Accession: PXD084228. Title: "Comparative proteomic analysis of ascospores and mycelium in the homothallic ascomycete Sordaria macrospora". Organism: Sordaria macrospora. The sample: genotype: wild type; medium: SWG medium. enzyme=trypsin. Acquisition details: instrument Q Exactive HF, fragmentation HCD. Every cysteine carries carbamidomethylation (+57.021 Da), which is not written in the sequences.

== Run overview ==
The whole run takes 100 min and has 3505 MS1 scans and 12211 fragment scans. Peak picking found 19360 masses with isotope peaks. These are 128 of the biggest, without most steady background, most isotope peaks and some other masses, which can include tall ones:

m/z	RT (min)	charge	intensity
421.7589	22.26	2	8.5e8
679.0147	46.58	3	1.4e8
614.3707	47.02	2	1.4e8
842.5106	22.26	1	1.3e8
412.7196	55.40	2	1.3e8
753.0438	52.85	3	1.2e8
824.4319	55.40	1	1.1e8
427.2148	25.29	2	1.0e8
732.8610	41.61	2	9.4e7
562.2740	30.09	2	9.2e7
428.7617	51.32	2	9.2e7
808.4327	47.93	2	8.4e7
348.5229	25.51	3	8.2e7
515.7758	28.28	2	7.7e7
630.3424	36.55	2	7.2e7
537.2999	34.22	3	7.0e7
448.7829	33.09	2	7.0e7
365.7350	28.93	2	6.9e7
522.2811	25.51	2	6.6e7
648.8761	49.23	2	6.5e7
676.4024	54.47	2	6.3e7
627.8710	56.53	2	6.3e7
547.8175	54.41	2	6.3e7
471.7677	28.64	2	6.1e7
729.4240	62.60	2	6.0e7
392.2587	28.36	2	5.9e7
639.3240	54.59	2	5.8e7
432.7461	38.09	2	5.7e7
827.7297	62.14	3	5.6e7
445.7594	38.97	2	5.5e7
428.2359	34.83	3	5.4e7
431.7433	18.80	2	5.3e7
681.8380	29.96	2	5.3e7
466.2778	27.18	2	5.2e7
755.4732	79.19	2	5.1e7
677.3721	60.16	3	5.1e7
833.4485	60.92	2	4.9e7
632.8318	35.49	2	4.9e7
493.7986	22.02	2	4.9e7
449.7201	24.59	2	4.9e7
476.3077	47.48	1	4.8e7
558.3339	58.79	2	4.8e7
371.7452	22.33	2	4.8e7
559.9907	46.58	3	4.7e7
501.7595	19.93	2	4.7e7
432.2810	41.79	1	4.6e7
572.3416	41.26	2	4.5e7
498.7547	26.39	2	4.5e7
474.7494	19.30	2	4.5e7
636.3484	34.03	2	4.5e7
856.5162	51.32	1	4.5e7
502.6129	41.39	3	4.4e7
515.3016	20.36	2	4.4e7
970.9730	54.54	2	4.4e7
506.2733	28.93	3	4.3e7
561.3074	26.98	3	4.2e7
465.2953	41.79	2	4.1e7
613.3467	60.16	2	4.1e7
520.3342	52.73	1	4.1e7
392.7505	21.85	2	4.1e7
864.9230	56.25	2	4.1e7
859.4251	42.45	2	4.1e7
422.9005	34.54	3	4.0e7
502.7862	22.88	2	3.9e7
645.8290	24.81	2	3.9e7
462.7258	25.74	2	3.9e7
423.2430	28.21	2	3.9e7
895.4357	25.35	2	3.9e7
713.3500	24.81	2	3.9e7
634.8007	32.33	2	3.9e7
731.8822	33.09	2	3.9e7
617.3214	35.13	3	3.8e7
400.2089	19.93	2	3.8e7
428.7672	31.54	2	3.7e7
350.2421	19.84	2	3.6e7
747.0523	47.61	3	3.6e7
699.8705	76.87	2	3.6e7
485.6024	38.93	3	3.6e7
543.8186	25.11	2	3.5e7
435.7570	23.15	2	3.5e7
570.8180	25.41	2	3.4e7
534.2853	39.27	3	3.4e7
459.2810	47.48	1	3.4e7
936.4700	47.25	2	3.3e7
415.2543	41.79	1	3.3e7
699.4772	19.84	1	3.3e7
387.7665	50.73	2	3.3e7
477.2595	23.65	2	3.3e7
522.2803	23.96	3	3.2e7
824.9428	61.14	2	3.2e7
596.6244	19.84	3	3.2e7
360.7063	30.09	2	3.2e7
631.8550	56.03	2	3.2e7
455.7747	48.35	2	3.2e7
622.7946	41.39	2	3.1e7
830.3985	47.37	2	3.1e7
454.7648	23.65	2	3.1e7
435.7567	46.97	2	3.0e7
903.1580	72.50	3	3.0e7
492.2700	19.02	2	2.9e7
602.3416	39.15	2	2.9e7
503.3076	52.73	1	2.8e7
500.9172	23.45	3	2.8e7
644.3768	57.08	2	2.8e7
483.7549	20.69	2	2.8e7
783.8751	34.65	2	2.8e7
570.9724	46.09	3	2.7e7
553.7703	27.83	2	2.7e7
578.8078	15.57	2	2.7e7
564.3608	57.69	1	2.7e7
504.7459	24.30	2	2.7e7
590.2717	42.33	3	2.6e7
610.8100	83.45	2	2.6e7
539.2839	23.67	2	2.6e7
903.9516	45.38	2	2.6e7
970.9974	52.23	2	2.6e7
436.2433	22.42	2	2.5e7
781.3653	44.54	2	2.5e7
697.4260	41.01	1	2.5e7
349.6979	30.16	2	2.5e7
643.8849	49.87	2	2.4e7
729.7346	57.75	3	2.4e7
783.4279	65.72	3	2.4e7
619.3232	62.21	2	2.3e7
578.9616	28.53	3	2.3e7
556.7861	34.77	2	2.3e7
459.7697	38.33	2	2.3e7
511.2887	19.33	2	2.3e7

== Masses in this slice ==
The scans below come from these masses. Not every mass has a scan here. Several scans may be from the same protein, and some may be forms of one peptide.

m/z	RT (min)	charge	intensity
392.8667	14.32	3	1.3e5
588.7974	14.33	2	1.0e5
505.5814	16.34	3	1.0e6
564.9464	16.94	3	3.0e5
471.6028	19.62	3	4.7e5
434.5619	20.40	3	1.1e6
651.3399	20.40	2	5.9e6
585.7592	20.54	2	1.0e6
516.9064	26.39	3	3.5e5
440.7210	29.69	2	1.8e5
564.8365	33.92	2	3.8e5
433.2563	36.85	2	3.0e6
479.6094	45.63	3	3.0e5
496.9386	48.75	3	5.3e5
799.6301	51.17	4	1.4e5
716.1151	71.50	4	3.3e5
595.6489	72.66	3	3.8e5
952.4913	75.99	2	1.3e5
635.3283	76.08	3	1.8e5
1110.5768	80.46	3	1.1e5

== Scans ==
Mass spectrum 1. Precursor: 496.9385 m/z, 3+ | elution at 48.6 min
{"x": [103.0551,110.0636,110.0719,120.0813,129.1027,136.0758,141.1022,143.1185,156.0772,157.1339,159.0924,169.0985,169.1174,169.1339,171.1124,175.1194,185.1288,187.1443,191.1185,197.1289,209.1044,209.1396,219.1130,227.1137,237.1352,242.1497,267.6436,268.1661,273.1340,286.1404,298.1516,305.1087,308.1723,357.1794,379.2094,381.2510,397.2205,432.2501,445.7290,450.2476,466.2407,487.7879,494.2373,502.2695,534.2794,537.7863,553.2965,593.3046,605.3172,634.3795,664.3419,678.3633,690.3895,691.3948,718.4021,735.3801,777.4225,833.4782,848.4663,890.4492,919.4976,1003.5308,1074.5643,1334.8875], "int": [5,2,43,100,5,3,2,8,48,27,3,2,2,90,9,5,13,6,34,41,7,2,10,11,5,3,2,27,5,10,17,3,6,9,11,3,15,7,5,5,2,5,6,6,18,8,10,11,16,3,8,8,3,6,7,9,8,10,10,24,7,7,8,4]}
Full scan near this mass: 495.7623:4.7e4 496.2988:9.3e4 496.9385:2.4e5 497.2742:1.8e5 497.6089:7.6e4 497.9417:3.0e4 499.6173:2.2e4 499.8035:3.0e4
Plausible peptides:
1. FAPVALGDIAHVAAH (99%)
Peak assignments: {"110.0719": "imm(H)", "120.0813": "imm(F)", "141.1022": "int(AP-CO)", "143.1185": "int(VA-CO)", "156.0772": "y1", "157.1339": "int(AL-CO)", "169.0985": "int(AP)", "169.1339": "int(PV-CO)", "171.1124": "int(VA)", "185.1288": "int(AL)", "191.1185": "a2", "197.1289": "int(PV)", "209.1044": "y2-H2O", "209.1396": "int(HV-CO)", "219.1130": "b2", "227.1137": "y2", "237.1352": "int(HV)", "242.1497": "int(ALG)", "267.6436": "y5 2+", "268.1661": "int(APV)", "286.1404": "int(LGD)", "298.1516": "y3", "308.1723": "int(AHV)", "357.1794": "int(ALGD)", "379.2094": "y4-H2O", "381.2510": "int(PVAL)", "397.2205": "y4", "445.7290": "y9 2+", "502.2695": "y10 2+", "534.2794": "y5", "537.7863": "y11 2+", "553.2965": "int(PVALGD)", "605.3172": "y6", "718.4021": "y7", "890.4492": "y9", "1003.5308": "y10", "1074.5643": "y11"}

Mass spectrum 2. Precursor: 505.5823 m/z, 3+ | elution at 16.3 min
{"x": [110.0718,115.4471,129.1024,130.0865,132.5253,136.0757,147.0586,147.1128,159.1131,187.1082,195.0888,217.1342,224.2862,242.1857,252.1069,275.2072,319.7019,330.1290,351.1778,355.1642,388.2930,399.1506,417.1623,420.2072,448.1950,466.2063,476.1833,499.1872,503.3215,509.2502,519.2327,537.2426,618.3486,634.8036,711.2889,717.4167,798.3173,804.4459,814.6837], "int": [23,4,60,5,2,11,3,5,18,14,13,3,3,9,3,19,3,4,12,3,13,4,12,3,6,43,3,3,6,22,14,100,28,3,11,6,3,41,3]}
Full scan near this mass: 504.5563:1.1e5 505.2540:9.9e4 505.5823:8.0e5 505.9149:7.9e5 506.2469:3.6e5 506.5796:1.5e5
Plausible peptides:
1. KDGMRAFEDM(ox)VAK at M+1 (20%)
2. KDGM(ox)RAFEDMVAK at M+1 (10%)
The peaks do not settle the modification site.
Peak assignments under the best match: {"129.1024": "y1-H2O", "130.0865": "y1-NH3", "147.1128": "y1", "159.1131": "y3 2+"}

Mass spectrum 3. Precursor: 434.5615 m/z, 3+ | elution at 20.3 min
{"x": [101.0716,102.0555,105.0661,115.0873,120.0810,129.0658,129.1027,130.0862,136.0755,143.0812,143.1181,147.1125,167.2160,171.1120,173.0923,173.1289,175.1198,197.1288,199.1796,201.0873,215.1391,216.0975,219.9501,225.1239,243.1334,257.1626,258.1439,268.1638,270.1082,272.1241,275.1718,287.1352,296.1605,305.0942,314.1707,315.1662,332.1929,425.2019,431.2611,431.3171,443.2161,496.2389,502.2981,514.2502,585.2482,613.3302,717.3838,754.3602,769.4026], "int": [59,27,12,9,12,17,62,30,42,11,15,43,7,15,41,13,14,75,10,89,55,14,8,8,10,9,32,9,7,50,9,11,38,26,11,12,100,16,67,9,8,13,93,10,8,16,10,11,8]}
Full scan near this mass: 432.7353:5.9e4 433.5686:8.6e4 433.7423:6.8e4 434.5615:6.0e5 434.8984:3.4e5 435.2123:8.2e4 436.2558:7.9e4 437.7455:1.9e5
Plausible peptides:
1. ELAEAASQAVGQK (99%)
Peak assignments: {"101.0716": "imm(Q)", "102.0555": "a1", "115.0873": "int(AA-CO)", "129.1027": "y1-H2O", "130.0862": "y1-NH3", "143.0812": "int(AA)", "143.1181": "int(AV-CO)", "147.1125": "y1", "171.1120": "int(AV)", "173.0923": "int(AE-CO)", "201.0873": "int(AE)", "215.1391": "a2", "216.0975": "int(SQ)", "225.1239": "b2-H2O", "243.1334": "b2", "257.1626": "y2-H2O", "258.1439": "y2-NH3", "272.1241": "int(AEA)", "275.1718": "y2", "287.1352": "int(ASQ)", "296.1605": "b3-H2O", "314.1707": "b3", "315.1662": "y3-NH3", "332.1929": "y3", "425.2019": "b4-H2O", "431.2611": "y4", "443.2161": "b4", "496.2389": "b5-H2O", "502.2981": "y5", "514.2502": "b5", "613.3302": "y6-NH3", "717.3838": "y7"}

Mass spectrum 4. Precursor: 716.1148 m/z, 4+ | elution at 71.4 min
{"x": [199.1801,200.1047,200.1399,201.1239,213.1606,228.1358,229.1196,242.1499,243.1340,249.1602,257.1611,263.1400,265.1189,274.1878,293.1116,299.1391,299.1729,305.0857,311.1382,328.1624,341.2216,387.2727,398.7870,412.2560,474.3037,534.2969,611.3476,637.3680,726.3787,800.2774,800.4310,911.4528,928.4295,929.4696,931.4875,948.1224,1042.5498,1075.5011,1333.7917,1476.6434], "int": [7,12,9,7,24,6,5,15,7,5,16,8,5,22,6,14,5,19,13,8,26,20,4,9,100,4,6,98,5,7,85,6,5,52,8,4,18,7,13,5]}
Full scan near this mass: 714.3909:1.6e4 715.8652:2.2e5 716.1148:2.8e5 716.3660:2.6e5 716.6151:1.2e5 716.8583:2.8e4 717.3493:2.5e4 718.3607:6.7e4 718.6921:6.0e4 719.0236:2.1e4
Plausible peptides:
1. VLQAQADIDDSEKEYLLEYYSLVR at M+1 (99%)
Peak assignments: {"200.1047": "int(QA)", "201.1239": "int(SL)", "213.1606": "b2", "229.1196": "int(DI)", "242.1499": "int(LQ)", "243.1340": "int(LE)", "257.1611": "y2-NH3", "265.1189": "int(EY-CO)", "274.1878": "y2", "293.1116": "int(EY)", "328.1624": "int(QAQ)", "341.2216": "b3", "387.2727": "y3", "412.2560": "b4", "474.3037": "y4", "534.2969": "int(KEYL)", "611.3476": "b6", "637.3680": "y5", "726.3787": "b7", "800.4310": "y6", "929.4696": "y7", "1042.5498": "y8"}

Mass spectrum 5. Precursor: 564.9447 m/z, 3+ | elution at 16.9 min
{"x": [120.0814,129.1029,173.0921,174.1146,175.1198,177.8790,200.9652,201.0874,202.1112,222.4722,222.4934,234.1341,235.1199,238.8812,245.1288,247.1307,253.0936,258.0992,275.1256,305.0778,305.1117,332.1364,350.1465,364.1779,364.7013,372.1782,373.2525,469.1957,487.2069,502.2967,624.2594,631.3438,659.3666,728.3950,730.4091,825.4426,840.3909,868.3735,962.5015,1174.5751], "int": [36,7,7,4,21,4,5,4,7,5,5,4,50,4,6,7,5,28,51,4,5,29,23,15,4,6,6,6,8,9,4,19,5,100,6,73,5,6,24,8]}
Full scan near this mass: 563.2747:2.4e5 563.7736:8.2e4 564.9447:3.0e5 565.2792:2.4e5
Plausible peptides:
1. FPHHPDHPPEEVVR (90%)
Peak assignments: {"120.0814": "imm(F)", "175.1198": "y1", "235.1199": "int(PH)", "245.1288": "b2", "247.1307": "int(HH-CO)", "253.0936": "int(DH)", "275.1256": "int(HH)", "350.1465": "int(HPD)", "364.1779": "b3-H2O", "364.7013": "y6 2+", "372.1782": "int(PHH)", "373.2525": "y3", "487.2069": "int(HHPD)", "502.2967": "y4", "631.3438": "y5", "728.3950": "y6", "825.4426": "y7", "840.3909": "a7", "868.3735": "b7", "962.5015": "y8", "1174.5751": "y10"}

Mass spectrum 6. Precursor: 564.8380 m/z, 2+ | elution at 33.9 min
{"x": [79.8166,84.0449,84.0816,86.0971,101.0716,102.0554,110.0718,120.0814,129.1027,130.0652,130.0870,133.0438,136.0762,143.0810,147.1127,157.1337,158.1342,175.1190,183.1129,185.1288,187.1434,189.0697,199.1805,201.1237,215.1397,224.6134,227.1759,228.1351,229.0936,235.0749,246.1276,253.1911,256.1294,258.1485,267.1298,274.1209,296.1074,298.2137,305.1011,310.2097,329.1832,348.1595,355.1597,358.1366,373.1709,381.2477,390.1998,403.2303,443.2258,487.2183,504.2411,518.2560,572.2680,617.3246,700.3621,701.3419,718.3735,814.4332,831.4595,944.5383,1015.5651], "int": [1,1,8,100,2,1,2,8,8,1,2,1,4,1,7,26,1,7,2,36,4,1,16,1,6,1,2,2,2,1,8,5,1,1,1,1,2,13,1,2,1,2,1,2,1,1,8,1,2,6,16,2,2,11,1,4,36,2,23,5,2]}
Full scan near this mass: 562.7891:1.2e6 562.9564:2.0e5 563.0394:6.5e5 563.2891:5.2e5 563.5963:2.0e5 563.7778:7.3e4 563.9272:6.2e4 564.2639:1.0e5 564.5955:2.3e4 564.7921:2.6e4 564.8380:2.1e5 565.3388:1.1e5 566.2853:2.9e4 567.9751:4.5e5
Plausible peptides:
1. LAIITINNEK (99%)
Peak assignments: {"84.0449": "imm(E-H2O)", "84.0816": "imm(K-NH3)", "86.0971": "imm(L/I)", "102.0554": "imm(E)", "129.1027": "y1-H2O", "130.0870": "y1-NH3", "147.1127": "y1", "157.1337": "a2", "185.1288": "b2", "187.1434": "int(IT-CO)", "199.1805": "int(II-CO)", "215.1397": "int(IT)", "227.1759": "int(II)", "228.1351": "int(IN)", "229.0936": "int(NN)", "258.1485": "y2-H2O", "298.2137": "b3", "329.1832": "int(TIN)", "358.1366": "int(NNE)", "373.1709": "y3-NH3", "390.1998": "y3", "443.2258": "int(TINN)", "487.2183": "y4-NH3", "504.2411": "y4", "617.3246": "y5", "700.3621": "y6-H2O", "701.3419": "y6-NH3", "718.3735": "y6", "814.4332": "y7-NH3", "831.4595": "y7", "944.5383": "y8", "1015.5651": "y9"}

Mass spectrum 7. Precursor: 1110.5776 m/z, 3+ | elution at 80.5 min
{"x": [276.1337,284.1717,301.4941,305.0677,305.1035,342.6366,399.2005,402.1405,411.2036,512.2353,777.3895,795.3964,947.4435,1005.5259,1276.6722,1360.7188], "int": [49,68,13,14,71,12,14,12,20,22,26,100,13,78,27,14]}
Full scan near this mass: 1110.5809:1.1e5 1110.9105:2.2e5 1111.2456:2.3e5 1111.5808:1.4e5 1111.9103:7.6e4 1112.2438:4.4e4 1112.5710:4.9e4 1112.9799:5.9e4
Plausible peptides:
1. AGFYAENLLLYTQQAQLEGTLPLPIGEN(deam)HK (60%)
Peak assignments: {"276.1337": "b3", "284.1717": "y2", "399.2005": "y3", "512.2353": "int(PIGEN(deam))", "777.3895": "y7-H2O", "795.3964": "y7", "1005.5259": "y9", "1276.6722": "y12"}

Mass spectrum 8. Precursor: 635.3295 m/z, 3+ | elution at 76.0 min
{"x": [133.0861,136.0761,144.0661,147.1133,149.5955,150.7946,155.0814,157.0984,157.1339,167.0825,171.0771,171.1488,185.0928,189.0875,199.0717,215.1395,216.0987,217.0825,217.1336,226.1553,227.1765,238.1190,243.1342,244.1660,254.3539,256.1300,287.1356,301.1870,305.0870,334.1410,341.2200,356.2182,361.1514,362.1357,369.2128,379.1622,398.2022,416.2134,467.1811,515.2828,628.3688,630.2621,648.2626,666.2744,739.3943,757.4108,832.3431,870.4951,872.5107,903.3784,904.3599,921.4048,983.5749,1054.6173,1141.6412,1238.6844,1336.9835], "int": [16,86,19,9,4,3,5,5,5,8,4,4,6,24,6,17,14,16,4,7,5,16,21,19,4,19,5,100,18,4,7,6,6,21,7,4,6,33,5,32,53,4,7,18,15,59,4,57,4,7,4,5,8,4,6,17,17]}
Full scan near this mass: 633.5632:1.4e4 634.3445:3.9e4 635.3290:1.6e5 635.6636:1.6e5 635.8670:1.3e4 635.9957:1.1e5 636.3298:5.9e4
Plausible peptides:
1. DTYSQAPSAILELVDGPK (99%)
Peak assignments: {"136.0761": "imm(Y)", "147.1133": "y1", "155.0814": "int(GP)", "157.0984": "int(PS-CO)", "167.0825": "int(PS-H2O)", "185.0928": "int(PS)", "189.0875": "a2", "199.0717": "b2-H2O", "215.1395": "int(LE-CO)", "216.0987": "int(SQ)", "217.0825": "b2", "226.1553": "y2-H2O", "227.1765": "int(IL)", "238.1190": "int(APS-H2O)", "243.1342": "int(LE)", "244.1660": "y2", "256.1300": "int(APS)", "287.1356": "int(SQA)", "301.1870": "y3", "356.2182": "int(ILE)", "361.1514": "int(YSQ-H2O)", "362.1357": "b3-H2O", "369.2128": "int(PSAI)", "379.1622": "int(YSQ)", "398.2022": "y4-H2O", "416.2134": "y4", "467.1811": "b4", "515.2828": "y5", "628.3688": "y6", "648.2626": "b6-H2O", "666.2744": "b6", "739.3943": "y7-H2O", "757.4108": "y7", "832.3431": "b8-H2O", "870.4951": "y8", "903.3784": "b9-H2O", "921.4048": "b9", "983.5749": "y9", "1054.6173": "y10", "1141.6412": "y11"}

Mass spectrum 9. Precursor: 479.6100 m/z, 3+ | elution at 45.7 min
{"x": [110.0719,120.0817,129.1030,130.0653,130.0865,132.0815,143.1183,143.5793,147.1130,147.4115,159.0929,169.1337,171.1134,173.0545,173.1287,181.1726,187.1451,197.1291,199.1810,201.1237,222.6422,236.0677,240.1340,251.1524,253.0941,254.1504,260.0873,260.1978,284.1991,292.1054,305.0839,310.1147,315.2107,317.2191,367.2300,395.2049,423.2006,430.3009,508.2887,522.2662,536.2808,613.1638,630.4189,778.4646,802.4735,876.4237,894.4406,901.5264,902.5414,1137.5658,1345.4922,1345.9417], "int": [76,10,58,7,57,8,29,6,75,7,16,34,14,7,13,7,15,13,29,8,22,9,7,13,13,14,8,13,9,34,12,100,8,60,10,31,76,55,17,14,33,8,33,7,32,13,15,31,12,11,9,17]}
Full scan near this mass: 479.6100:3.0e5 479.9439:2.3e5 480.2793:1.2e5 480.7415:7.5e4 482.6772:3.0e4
Plausible peptides:
1. LGDHLVGDSLLGIK (99%)
Peak assignments: {"110.0719": "imm(H)", "129.1030": "y1-H2O", "130.0865": "y1-NH3", "143.1183": "a2", "147.1130": "y1", "171.1134": "b2", "173.0545": "int(GD)", "173.1287": "int(SL-CO)", "201.1237": "int(SL)", "251.1524": "int(HL)", "253.0941": "int(DH)", "260.0873": "int(GDS)", "260.1978": "y2", "284.1991": "int(LLG)", "310.1147": "int(GDH)", "317.2191": "y3", "395.2049": "b8-H2O 2+", "423.2006": "b4", "430.3009": "y4", "508.2887": "a5", "536.2808": "b5", "630.4189": "y6", "802.4735": "y8", "876.4237": "b9-H2O", "894.4406": "b9", "901.5264": "y9"}

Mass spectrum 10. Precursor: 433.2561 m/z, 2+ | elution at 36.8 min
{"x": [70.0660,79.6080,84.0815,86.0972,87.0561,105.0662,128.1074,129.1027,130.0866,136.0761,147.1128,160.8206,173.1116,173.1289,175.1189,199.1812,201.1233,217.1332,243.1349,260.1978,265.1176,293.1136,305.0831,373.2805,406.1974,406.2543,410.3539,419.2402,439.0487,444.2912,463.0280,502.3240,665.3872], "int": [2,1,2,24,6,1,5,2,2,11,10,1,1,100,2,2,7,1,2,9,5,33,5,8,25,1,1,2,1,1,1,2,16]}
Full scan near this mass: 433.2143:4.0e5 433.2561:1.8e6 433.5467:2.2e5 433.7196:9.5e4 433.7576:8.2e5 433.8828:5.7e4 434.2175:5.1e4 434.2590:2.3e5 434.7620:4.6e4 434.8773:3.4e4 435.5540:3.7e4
Plausible peptides:
1. SIYELIK (99%)
Peak assignments: {"84.0815": "imm(K-NH3)", "86.0972": "imm(L/I)", "129.1027": "y1-H2O", "130.0866": "y1-NH3", "136.0761": "imm(Y)", "147.1128": "y1", "173.1289": "a2", "201.1233": "b2", "243.1349": "int(EL)", "260.1978": "y2", "265.1176": "int(YE-CO)", "293.1136": "int(YE)", "373.2805": "y3", "406.1974": "int(IYE)", "502.3240": "y4", "665.3872": "y5"}

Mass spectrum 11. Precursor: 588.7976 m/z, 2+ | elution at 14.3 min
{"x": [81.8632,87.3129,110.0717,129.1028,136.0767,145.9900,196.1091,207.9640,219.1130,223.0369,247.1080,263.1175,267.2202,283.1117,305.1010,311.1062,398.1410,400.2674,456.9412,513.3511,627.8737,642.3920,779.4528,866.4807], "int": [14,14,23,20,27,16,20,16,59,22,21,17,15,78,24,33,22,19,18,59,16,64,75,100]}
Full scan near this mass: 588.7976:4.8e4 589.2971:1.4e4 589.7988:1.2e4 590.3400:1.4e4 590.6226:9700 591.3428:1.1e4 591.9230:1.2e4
Plausible peptides:
1. M(ox)YSHELRPK (99%)
Peak assignments: {"110.0717": "imm(H)", "129.1028": "y1-H2O", "136.0767": "imm(Y)", "247.1080": "b2-CH4SO", "283.1117": "a2", "311.1062": "b2", "398.1410": "b3", "400.2674": "y3", "513.3511": "y4", "642.3920": "y5", "779.4528": "y6", "866.4807": "y7"}

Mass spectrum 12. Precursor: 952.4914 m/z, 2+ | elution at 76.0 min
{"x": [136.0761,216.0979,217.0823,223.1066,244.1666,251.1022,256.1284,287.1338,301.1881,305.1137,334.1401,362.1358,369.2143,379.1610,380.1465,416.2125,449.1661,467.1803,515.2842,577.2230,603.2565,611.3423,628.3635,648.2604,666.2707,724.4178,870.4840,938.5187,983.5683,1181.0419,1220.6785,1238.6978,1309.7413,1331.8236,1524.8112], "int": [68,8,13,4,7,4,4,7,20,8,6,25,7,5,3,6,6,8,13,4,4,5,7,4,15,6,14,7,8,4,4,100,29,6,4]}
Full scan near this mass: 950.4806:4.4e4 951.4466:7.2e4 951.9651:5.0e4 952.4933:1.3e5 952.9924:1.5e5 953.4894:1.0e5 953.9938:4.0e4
Same neutral mass as scan 8, at another charge and at about the same time. Recurring here: scan 8's b6, y2, y3, y4, y5, y6, y8 and y9.
Plausible peptides:
1. DTYSQAPSAILELVDGPK (99%)
Peak assignments: {"136.0761": "imm(Y)", "216.0979": "int(SQ)", "217.0823": "b2", "223.1066": "int(YS-CO)", "244.1666": "y2", "251.1022": "int(YS)", "256.1284": "int(APS)", "287.1338": "int(SQA)", "301.1881": "y3", "362.1358": "b3-H2O", "369.2143": "int(PSAI)", "379.1610": "int(YSQ)", "380.1465": "b3", "416.2125": "y4", "449.1661": "b4-H2O", "467.1803": "b4", "515.2842": "y5", "577.2230": "b5-H2O", "611.3423": "y6-NH3", "628.3635": "y6", "648.2604": "b6-H2O", "666.2707": "b6", "870.4840": "y8", "983.5683": "y9", "1220.6785": "y12-H2O", "1238.6978": "y12", "1309.7413": "y13", "1524.8112": "y15"}

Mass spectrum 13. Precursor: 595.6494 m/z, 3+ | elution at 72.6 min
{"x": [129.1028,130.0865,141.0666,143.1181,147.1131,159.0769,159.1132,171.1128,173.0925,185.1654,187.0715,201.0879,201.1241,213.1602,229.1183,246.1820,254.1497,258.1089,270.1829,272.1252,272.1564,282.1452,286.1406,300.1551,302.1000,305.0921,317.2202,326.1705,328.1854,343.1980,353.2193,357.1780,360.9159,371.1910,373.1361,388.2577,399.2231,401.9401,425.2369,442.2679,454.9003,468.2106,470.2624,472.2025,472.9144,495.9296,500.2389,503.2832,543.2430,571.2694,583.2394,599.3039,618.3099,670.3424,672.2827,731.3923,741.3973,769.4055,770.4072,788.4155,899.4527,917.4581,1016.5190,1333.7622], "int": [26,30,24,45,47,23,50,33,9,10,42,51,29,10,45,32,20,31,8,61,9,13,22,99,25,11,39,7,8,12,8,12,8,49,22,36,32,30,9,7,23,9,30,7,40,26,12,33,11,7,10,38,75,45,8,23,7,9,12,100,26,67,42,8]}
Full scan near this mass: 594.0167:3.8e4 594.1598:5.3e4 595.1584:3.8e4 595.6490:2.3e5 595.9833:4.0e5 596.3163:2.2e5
Plausible peptides:
1. ADLVAEAVVEGLDDAAVK (99%)
Peak assignments: {"129.1028": "y1-H2O", "130.0865": "y1-NH3", "143.1181": "int(VA-CO)", "147.1131": "y1", "159.0769": "a2", "159.1132": "y3 2+", "171.1128": "int(VA)", "173.0925": "int(AE-CO)", "185.1654": "int(LV-CO)", "187.0715": "b2", "201.0879": "int(AE)", "201.1241": "int(DL-CO)", "213.1602": "int(LV)", "229.1183": "int(DL)", "246.1820": "y2", "258.1089": "int(DAA)", "270.1829": "int(AVV)", "272.1252": "int(AEA)", "272.1564": "a3", "282.1452": "b3-H2O", "286.1406": "int(VEG)", "300.1551": "b3", "302.1000": "int(DDA)", "317.2202": "y3", "328.1854": "int(DLV)", "357.1780": "int(DAAV)", "371.1910": "int(VAEA)", "373.1361": "int(DDAA)", "388.2577": "y4", "399.2231": "b4", "442.2679": "a5", "470.2624": "b5", "495.9296": "y15 3+", "503.2832": "y5", "599.3039": "b6", "618.3099": "y6", "670.3424": "b7", "731.3923": "y7", "769.4055": "b8", "770.4072": "y8-H2O", "788.4155": "y8", "899.4527": "y9-H2O", "917.4581": "y9", "1016.5190": "y10"}

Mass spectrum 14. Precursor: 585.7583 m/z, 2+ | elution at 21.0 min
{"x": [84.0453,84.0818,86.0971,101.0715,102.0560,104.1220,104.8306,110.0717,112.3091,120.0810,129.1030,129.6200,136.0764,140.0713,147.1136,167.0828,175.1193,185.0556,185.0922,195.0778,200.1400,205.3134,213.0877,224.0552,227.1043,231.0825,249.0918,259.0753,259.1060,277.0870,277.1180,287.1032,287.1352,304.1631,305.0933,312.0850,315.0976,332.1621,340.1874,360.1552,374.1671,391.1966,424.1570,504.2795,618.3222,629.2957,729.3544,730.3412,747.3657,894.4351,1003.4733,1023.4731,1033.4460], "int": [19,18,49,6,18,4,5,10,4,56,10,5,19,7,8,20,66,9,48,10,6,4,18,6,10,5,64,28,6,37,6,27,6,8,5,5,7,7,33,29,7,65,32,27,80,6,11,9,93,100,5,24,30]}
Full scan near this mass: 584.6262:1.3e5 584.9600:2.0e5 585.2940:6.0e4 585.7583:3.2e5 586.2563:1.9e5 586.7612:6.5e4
Plausible peptides:
1. M(ox)EFENISER (99%)
Peak assignments: {"84.0453": "imm(E-H2O)", "86.0971": "imm(L/I)", "102.0560": "imm(E)", "120.0810": "imm(F)", "175.1193": "y1", "213.0877": "b2-CH4SO", "249.0918": "a2", "259.0753": "b2-H2O", "277.0870": "b2", "277.1180": "int(EF)", "287.1352": "y2-NH3", "304.1631": "y2", "360.1552": "b3-CH4SO", "374.1671": "y3-NH3", "391.1966": "y3", "424.1570": "b3", "504.2795": "y4", "618.3222": "y5", "729.3544": "y6-H2O", "730.3412": "y6-NH3", "747.3657": "y6", "894.4351": "y7", "1023.4731": "y8"}

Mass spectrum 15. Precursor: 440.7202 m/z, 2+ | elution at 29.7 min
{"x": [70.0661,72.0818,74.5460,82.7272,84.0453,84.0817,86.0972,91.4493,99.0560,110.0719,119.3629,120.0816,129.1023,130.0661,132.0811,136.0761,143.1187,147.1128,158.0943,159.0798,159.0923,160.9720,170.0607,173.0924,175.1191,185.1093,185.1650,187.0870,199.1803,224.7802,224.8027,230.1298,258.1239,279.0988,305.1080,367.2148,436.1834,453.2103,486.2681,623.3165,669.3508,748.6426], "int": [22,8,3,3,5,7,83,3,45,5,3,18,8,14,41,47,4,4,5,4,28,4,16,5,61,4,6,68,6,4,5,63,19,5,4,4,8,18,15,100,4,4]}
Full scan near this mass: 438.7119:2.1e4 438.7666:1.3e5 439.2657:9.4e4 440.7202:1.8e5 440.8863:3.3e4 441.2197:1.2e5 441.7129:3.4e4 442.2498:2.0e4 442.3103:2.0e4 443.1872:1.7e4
Plausible peptides:
1. AWGLYDR (40%)
Peak assignments: {"86.0972": "imm(L/I)", "136.0761": "imm(Y)", "158.0943": "y1-NH3", "159.0923": "imm(W)", "175.1191": "y1", "230.1298": "a2", "258.1239": "b2", "279.0988": "int(YD)", "436.1834": "y3-NH3", "453.2103": "y3", "623.3165": "y5"}

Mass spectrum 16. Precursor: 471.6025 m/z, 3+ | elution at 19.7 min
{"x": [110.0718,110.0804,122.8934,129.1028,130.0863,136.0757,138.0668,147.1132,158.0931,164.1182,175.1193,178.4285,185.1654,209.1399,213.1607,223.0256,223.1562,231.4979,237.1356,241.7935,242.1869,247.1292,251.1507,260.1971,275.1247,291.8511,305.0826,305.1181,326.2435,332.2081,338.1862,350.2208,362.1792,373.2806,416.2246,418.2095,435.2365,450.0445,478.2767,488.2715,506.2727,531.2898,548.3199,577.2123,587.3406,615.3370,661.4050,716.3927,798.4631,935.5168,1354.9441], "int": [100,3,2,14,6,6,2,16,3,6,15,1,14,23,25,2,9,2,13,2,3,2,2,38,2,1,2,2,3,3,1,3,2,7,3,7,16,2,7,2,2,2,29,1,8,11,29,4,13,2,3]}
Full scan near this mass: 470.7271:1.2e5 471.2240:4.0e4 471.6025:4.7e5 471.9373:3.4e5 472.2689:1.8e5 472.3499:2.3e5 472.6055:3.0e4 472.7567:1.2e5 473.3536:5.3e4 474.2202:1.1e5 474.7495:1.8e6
Plausible peptides:
1. HVLQHHILPYR (99%)
Peak assignments: {"110.0718": "imm(H)", "136.0757": "imm(Y)", "158.0931": "y1-NH3", "175.1193": "y1", "185.1654": "int(VL-CO)", "209.1399": "a2", "213.1607": "int(VL)", "223.1562": "int(HI-CO)", "237.1356": "b2", "247.1292": "int(HH-CO)", "251.1507": "int(HI)", "275.1247": "int(HH)", "332.2081": "b3-H2O", "338.1862": "y2", "350.2208": "b3", "418.2095": "y3-NH3", "435.2365": "y3", "478.2767": "b4", "531.2898": "y4-NH3", "548.3199": "y4", "587.3406": "a5", "615.3370": "b5", "661.4050": "y5", "798.4631": "y6", "935.5168": "y7"}

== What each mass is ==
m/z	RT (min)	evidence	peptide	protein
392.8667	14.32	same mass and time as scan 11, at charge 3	M(ox)YSHELRPK	NmrA-like domain-containing protein (A0A8S8ZP32)
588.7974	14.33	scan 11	M(ox)YSHELRPK	NmrA-like domain-containing protein (A0A8S8ZP32)
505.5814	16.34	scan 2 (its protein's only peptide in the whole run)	KDGMRAFEDM(ox)VAK at M+1 (only a guess)	Large ribosomal subunit protein bL17m (A0A8S9A803), if the peptide is right (rests on one peptide)
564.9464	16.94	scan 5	FPHHPDHPPEEVVR	FAS1 domain-containing protein (A0A8S8ZUV7)
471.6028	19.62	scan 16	HVLQHHILPYR	FAS1 domain-containing protein (A0A8S8ZUV7)
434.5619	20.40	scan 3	ELAEAASQAVGQK	NmrA-like domain-containing protein (A0A8S8ZP32)
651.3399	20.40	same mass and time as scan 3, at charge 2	ELAEAASQAVGQK	NmrA-like domain-containing protein (A0A8S8ZP32)
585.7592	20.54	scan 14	M(ox)EFENISER	NmrA-like domain-containing protein (A0A8S8ZP32)
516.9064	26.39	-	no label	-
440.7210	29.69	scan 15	AWGLYDR (only a guess)	Mitochondrial outer membrane protein OM14 C-terminal domain-containing protein (A0A8S8ZIN9), if the peptide is right
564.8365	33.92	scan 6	LAIITINNEK	3,2-trans-enoyl-CoA isomerase (A0A8S8ZPV2)
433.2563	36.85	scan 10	SIYELIK	FAS1 domain-containing protein (A0A8S8ZUV7)
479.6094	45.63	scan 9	LGDHLVGDSLLGIK	3,2-trans-enoyl-CoA isomerase (A0A8S8ZPV2)
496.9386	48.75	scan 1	FAPVALGDIAHVAAH	NmrA-like domain-containing protein (A0A8S8ZP32)
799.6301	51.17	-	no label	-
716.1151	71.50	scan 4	VLQAQADIDDSEKEYLLEYYSLVR at M+1	NmrA-like domain-containing protein (A0A8S8ZP32)
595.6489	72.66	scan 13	ADLVAEAVVEGLDDAAVK	NAD-dependent epimerase/dehydratase domain-containing protein (A0A8S8ZQG6)
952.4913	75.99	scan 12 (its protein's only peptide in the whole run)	DTYSQAPSAILELVDGPK	Large ribosomal subunit protein bL17m (A0A8S9A803) (rests on one peptide)
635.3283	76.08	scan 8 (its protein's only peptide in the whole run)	DTYSQAPSAILELVDGPK	Large ribosomal subunit protein bL17m (A0A8S9A803) (rests on one peptide)
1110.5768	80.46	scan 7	AGFYAENLLLYTQQAQLEGTLPLPIGEN(deam)HK (uncertain)	NmrA-like domain-containing protein (A0A8S8ZP32), if the peptide is right

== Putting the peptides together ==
- Scans 1, 3, 4, 11 and 14: 5 peptides of NmrA-like domain-containing protein (SMACR_07352, A0A8S8ZP32). These scans cover residues 188-202, 233-254, 259-282 and 311-319 of its 326 residues. Scan 7 may belong here too.
- Scans 5, 10 and 16: 3 peptides of FAS1 domain-containing protein (SMACR_01367, A0A8S8ZUV7). These scans cover residues 112-118 and 164-188 of its 564 residues.
- Scans 6 and 9: 2 peptides of 3,2-trans-enoyl-CoA isomerase (SMACR_06710, A0A8S8ZPV2). These scans cover residues 58-67 and 264-277 of its 324 residues.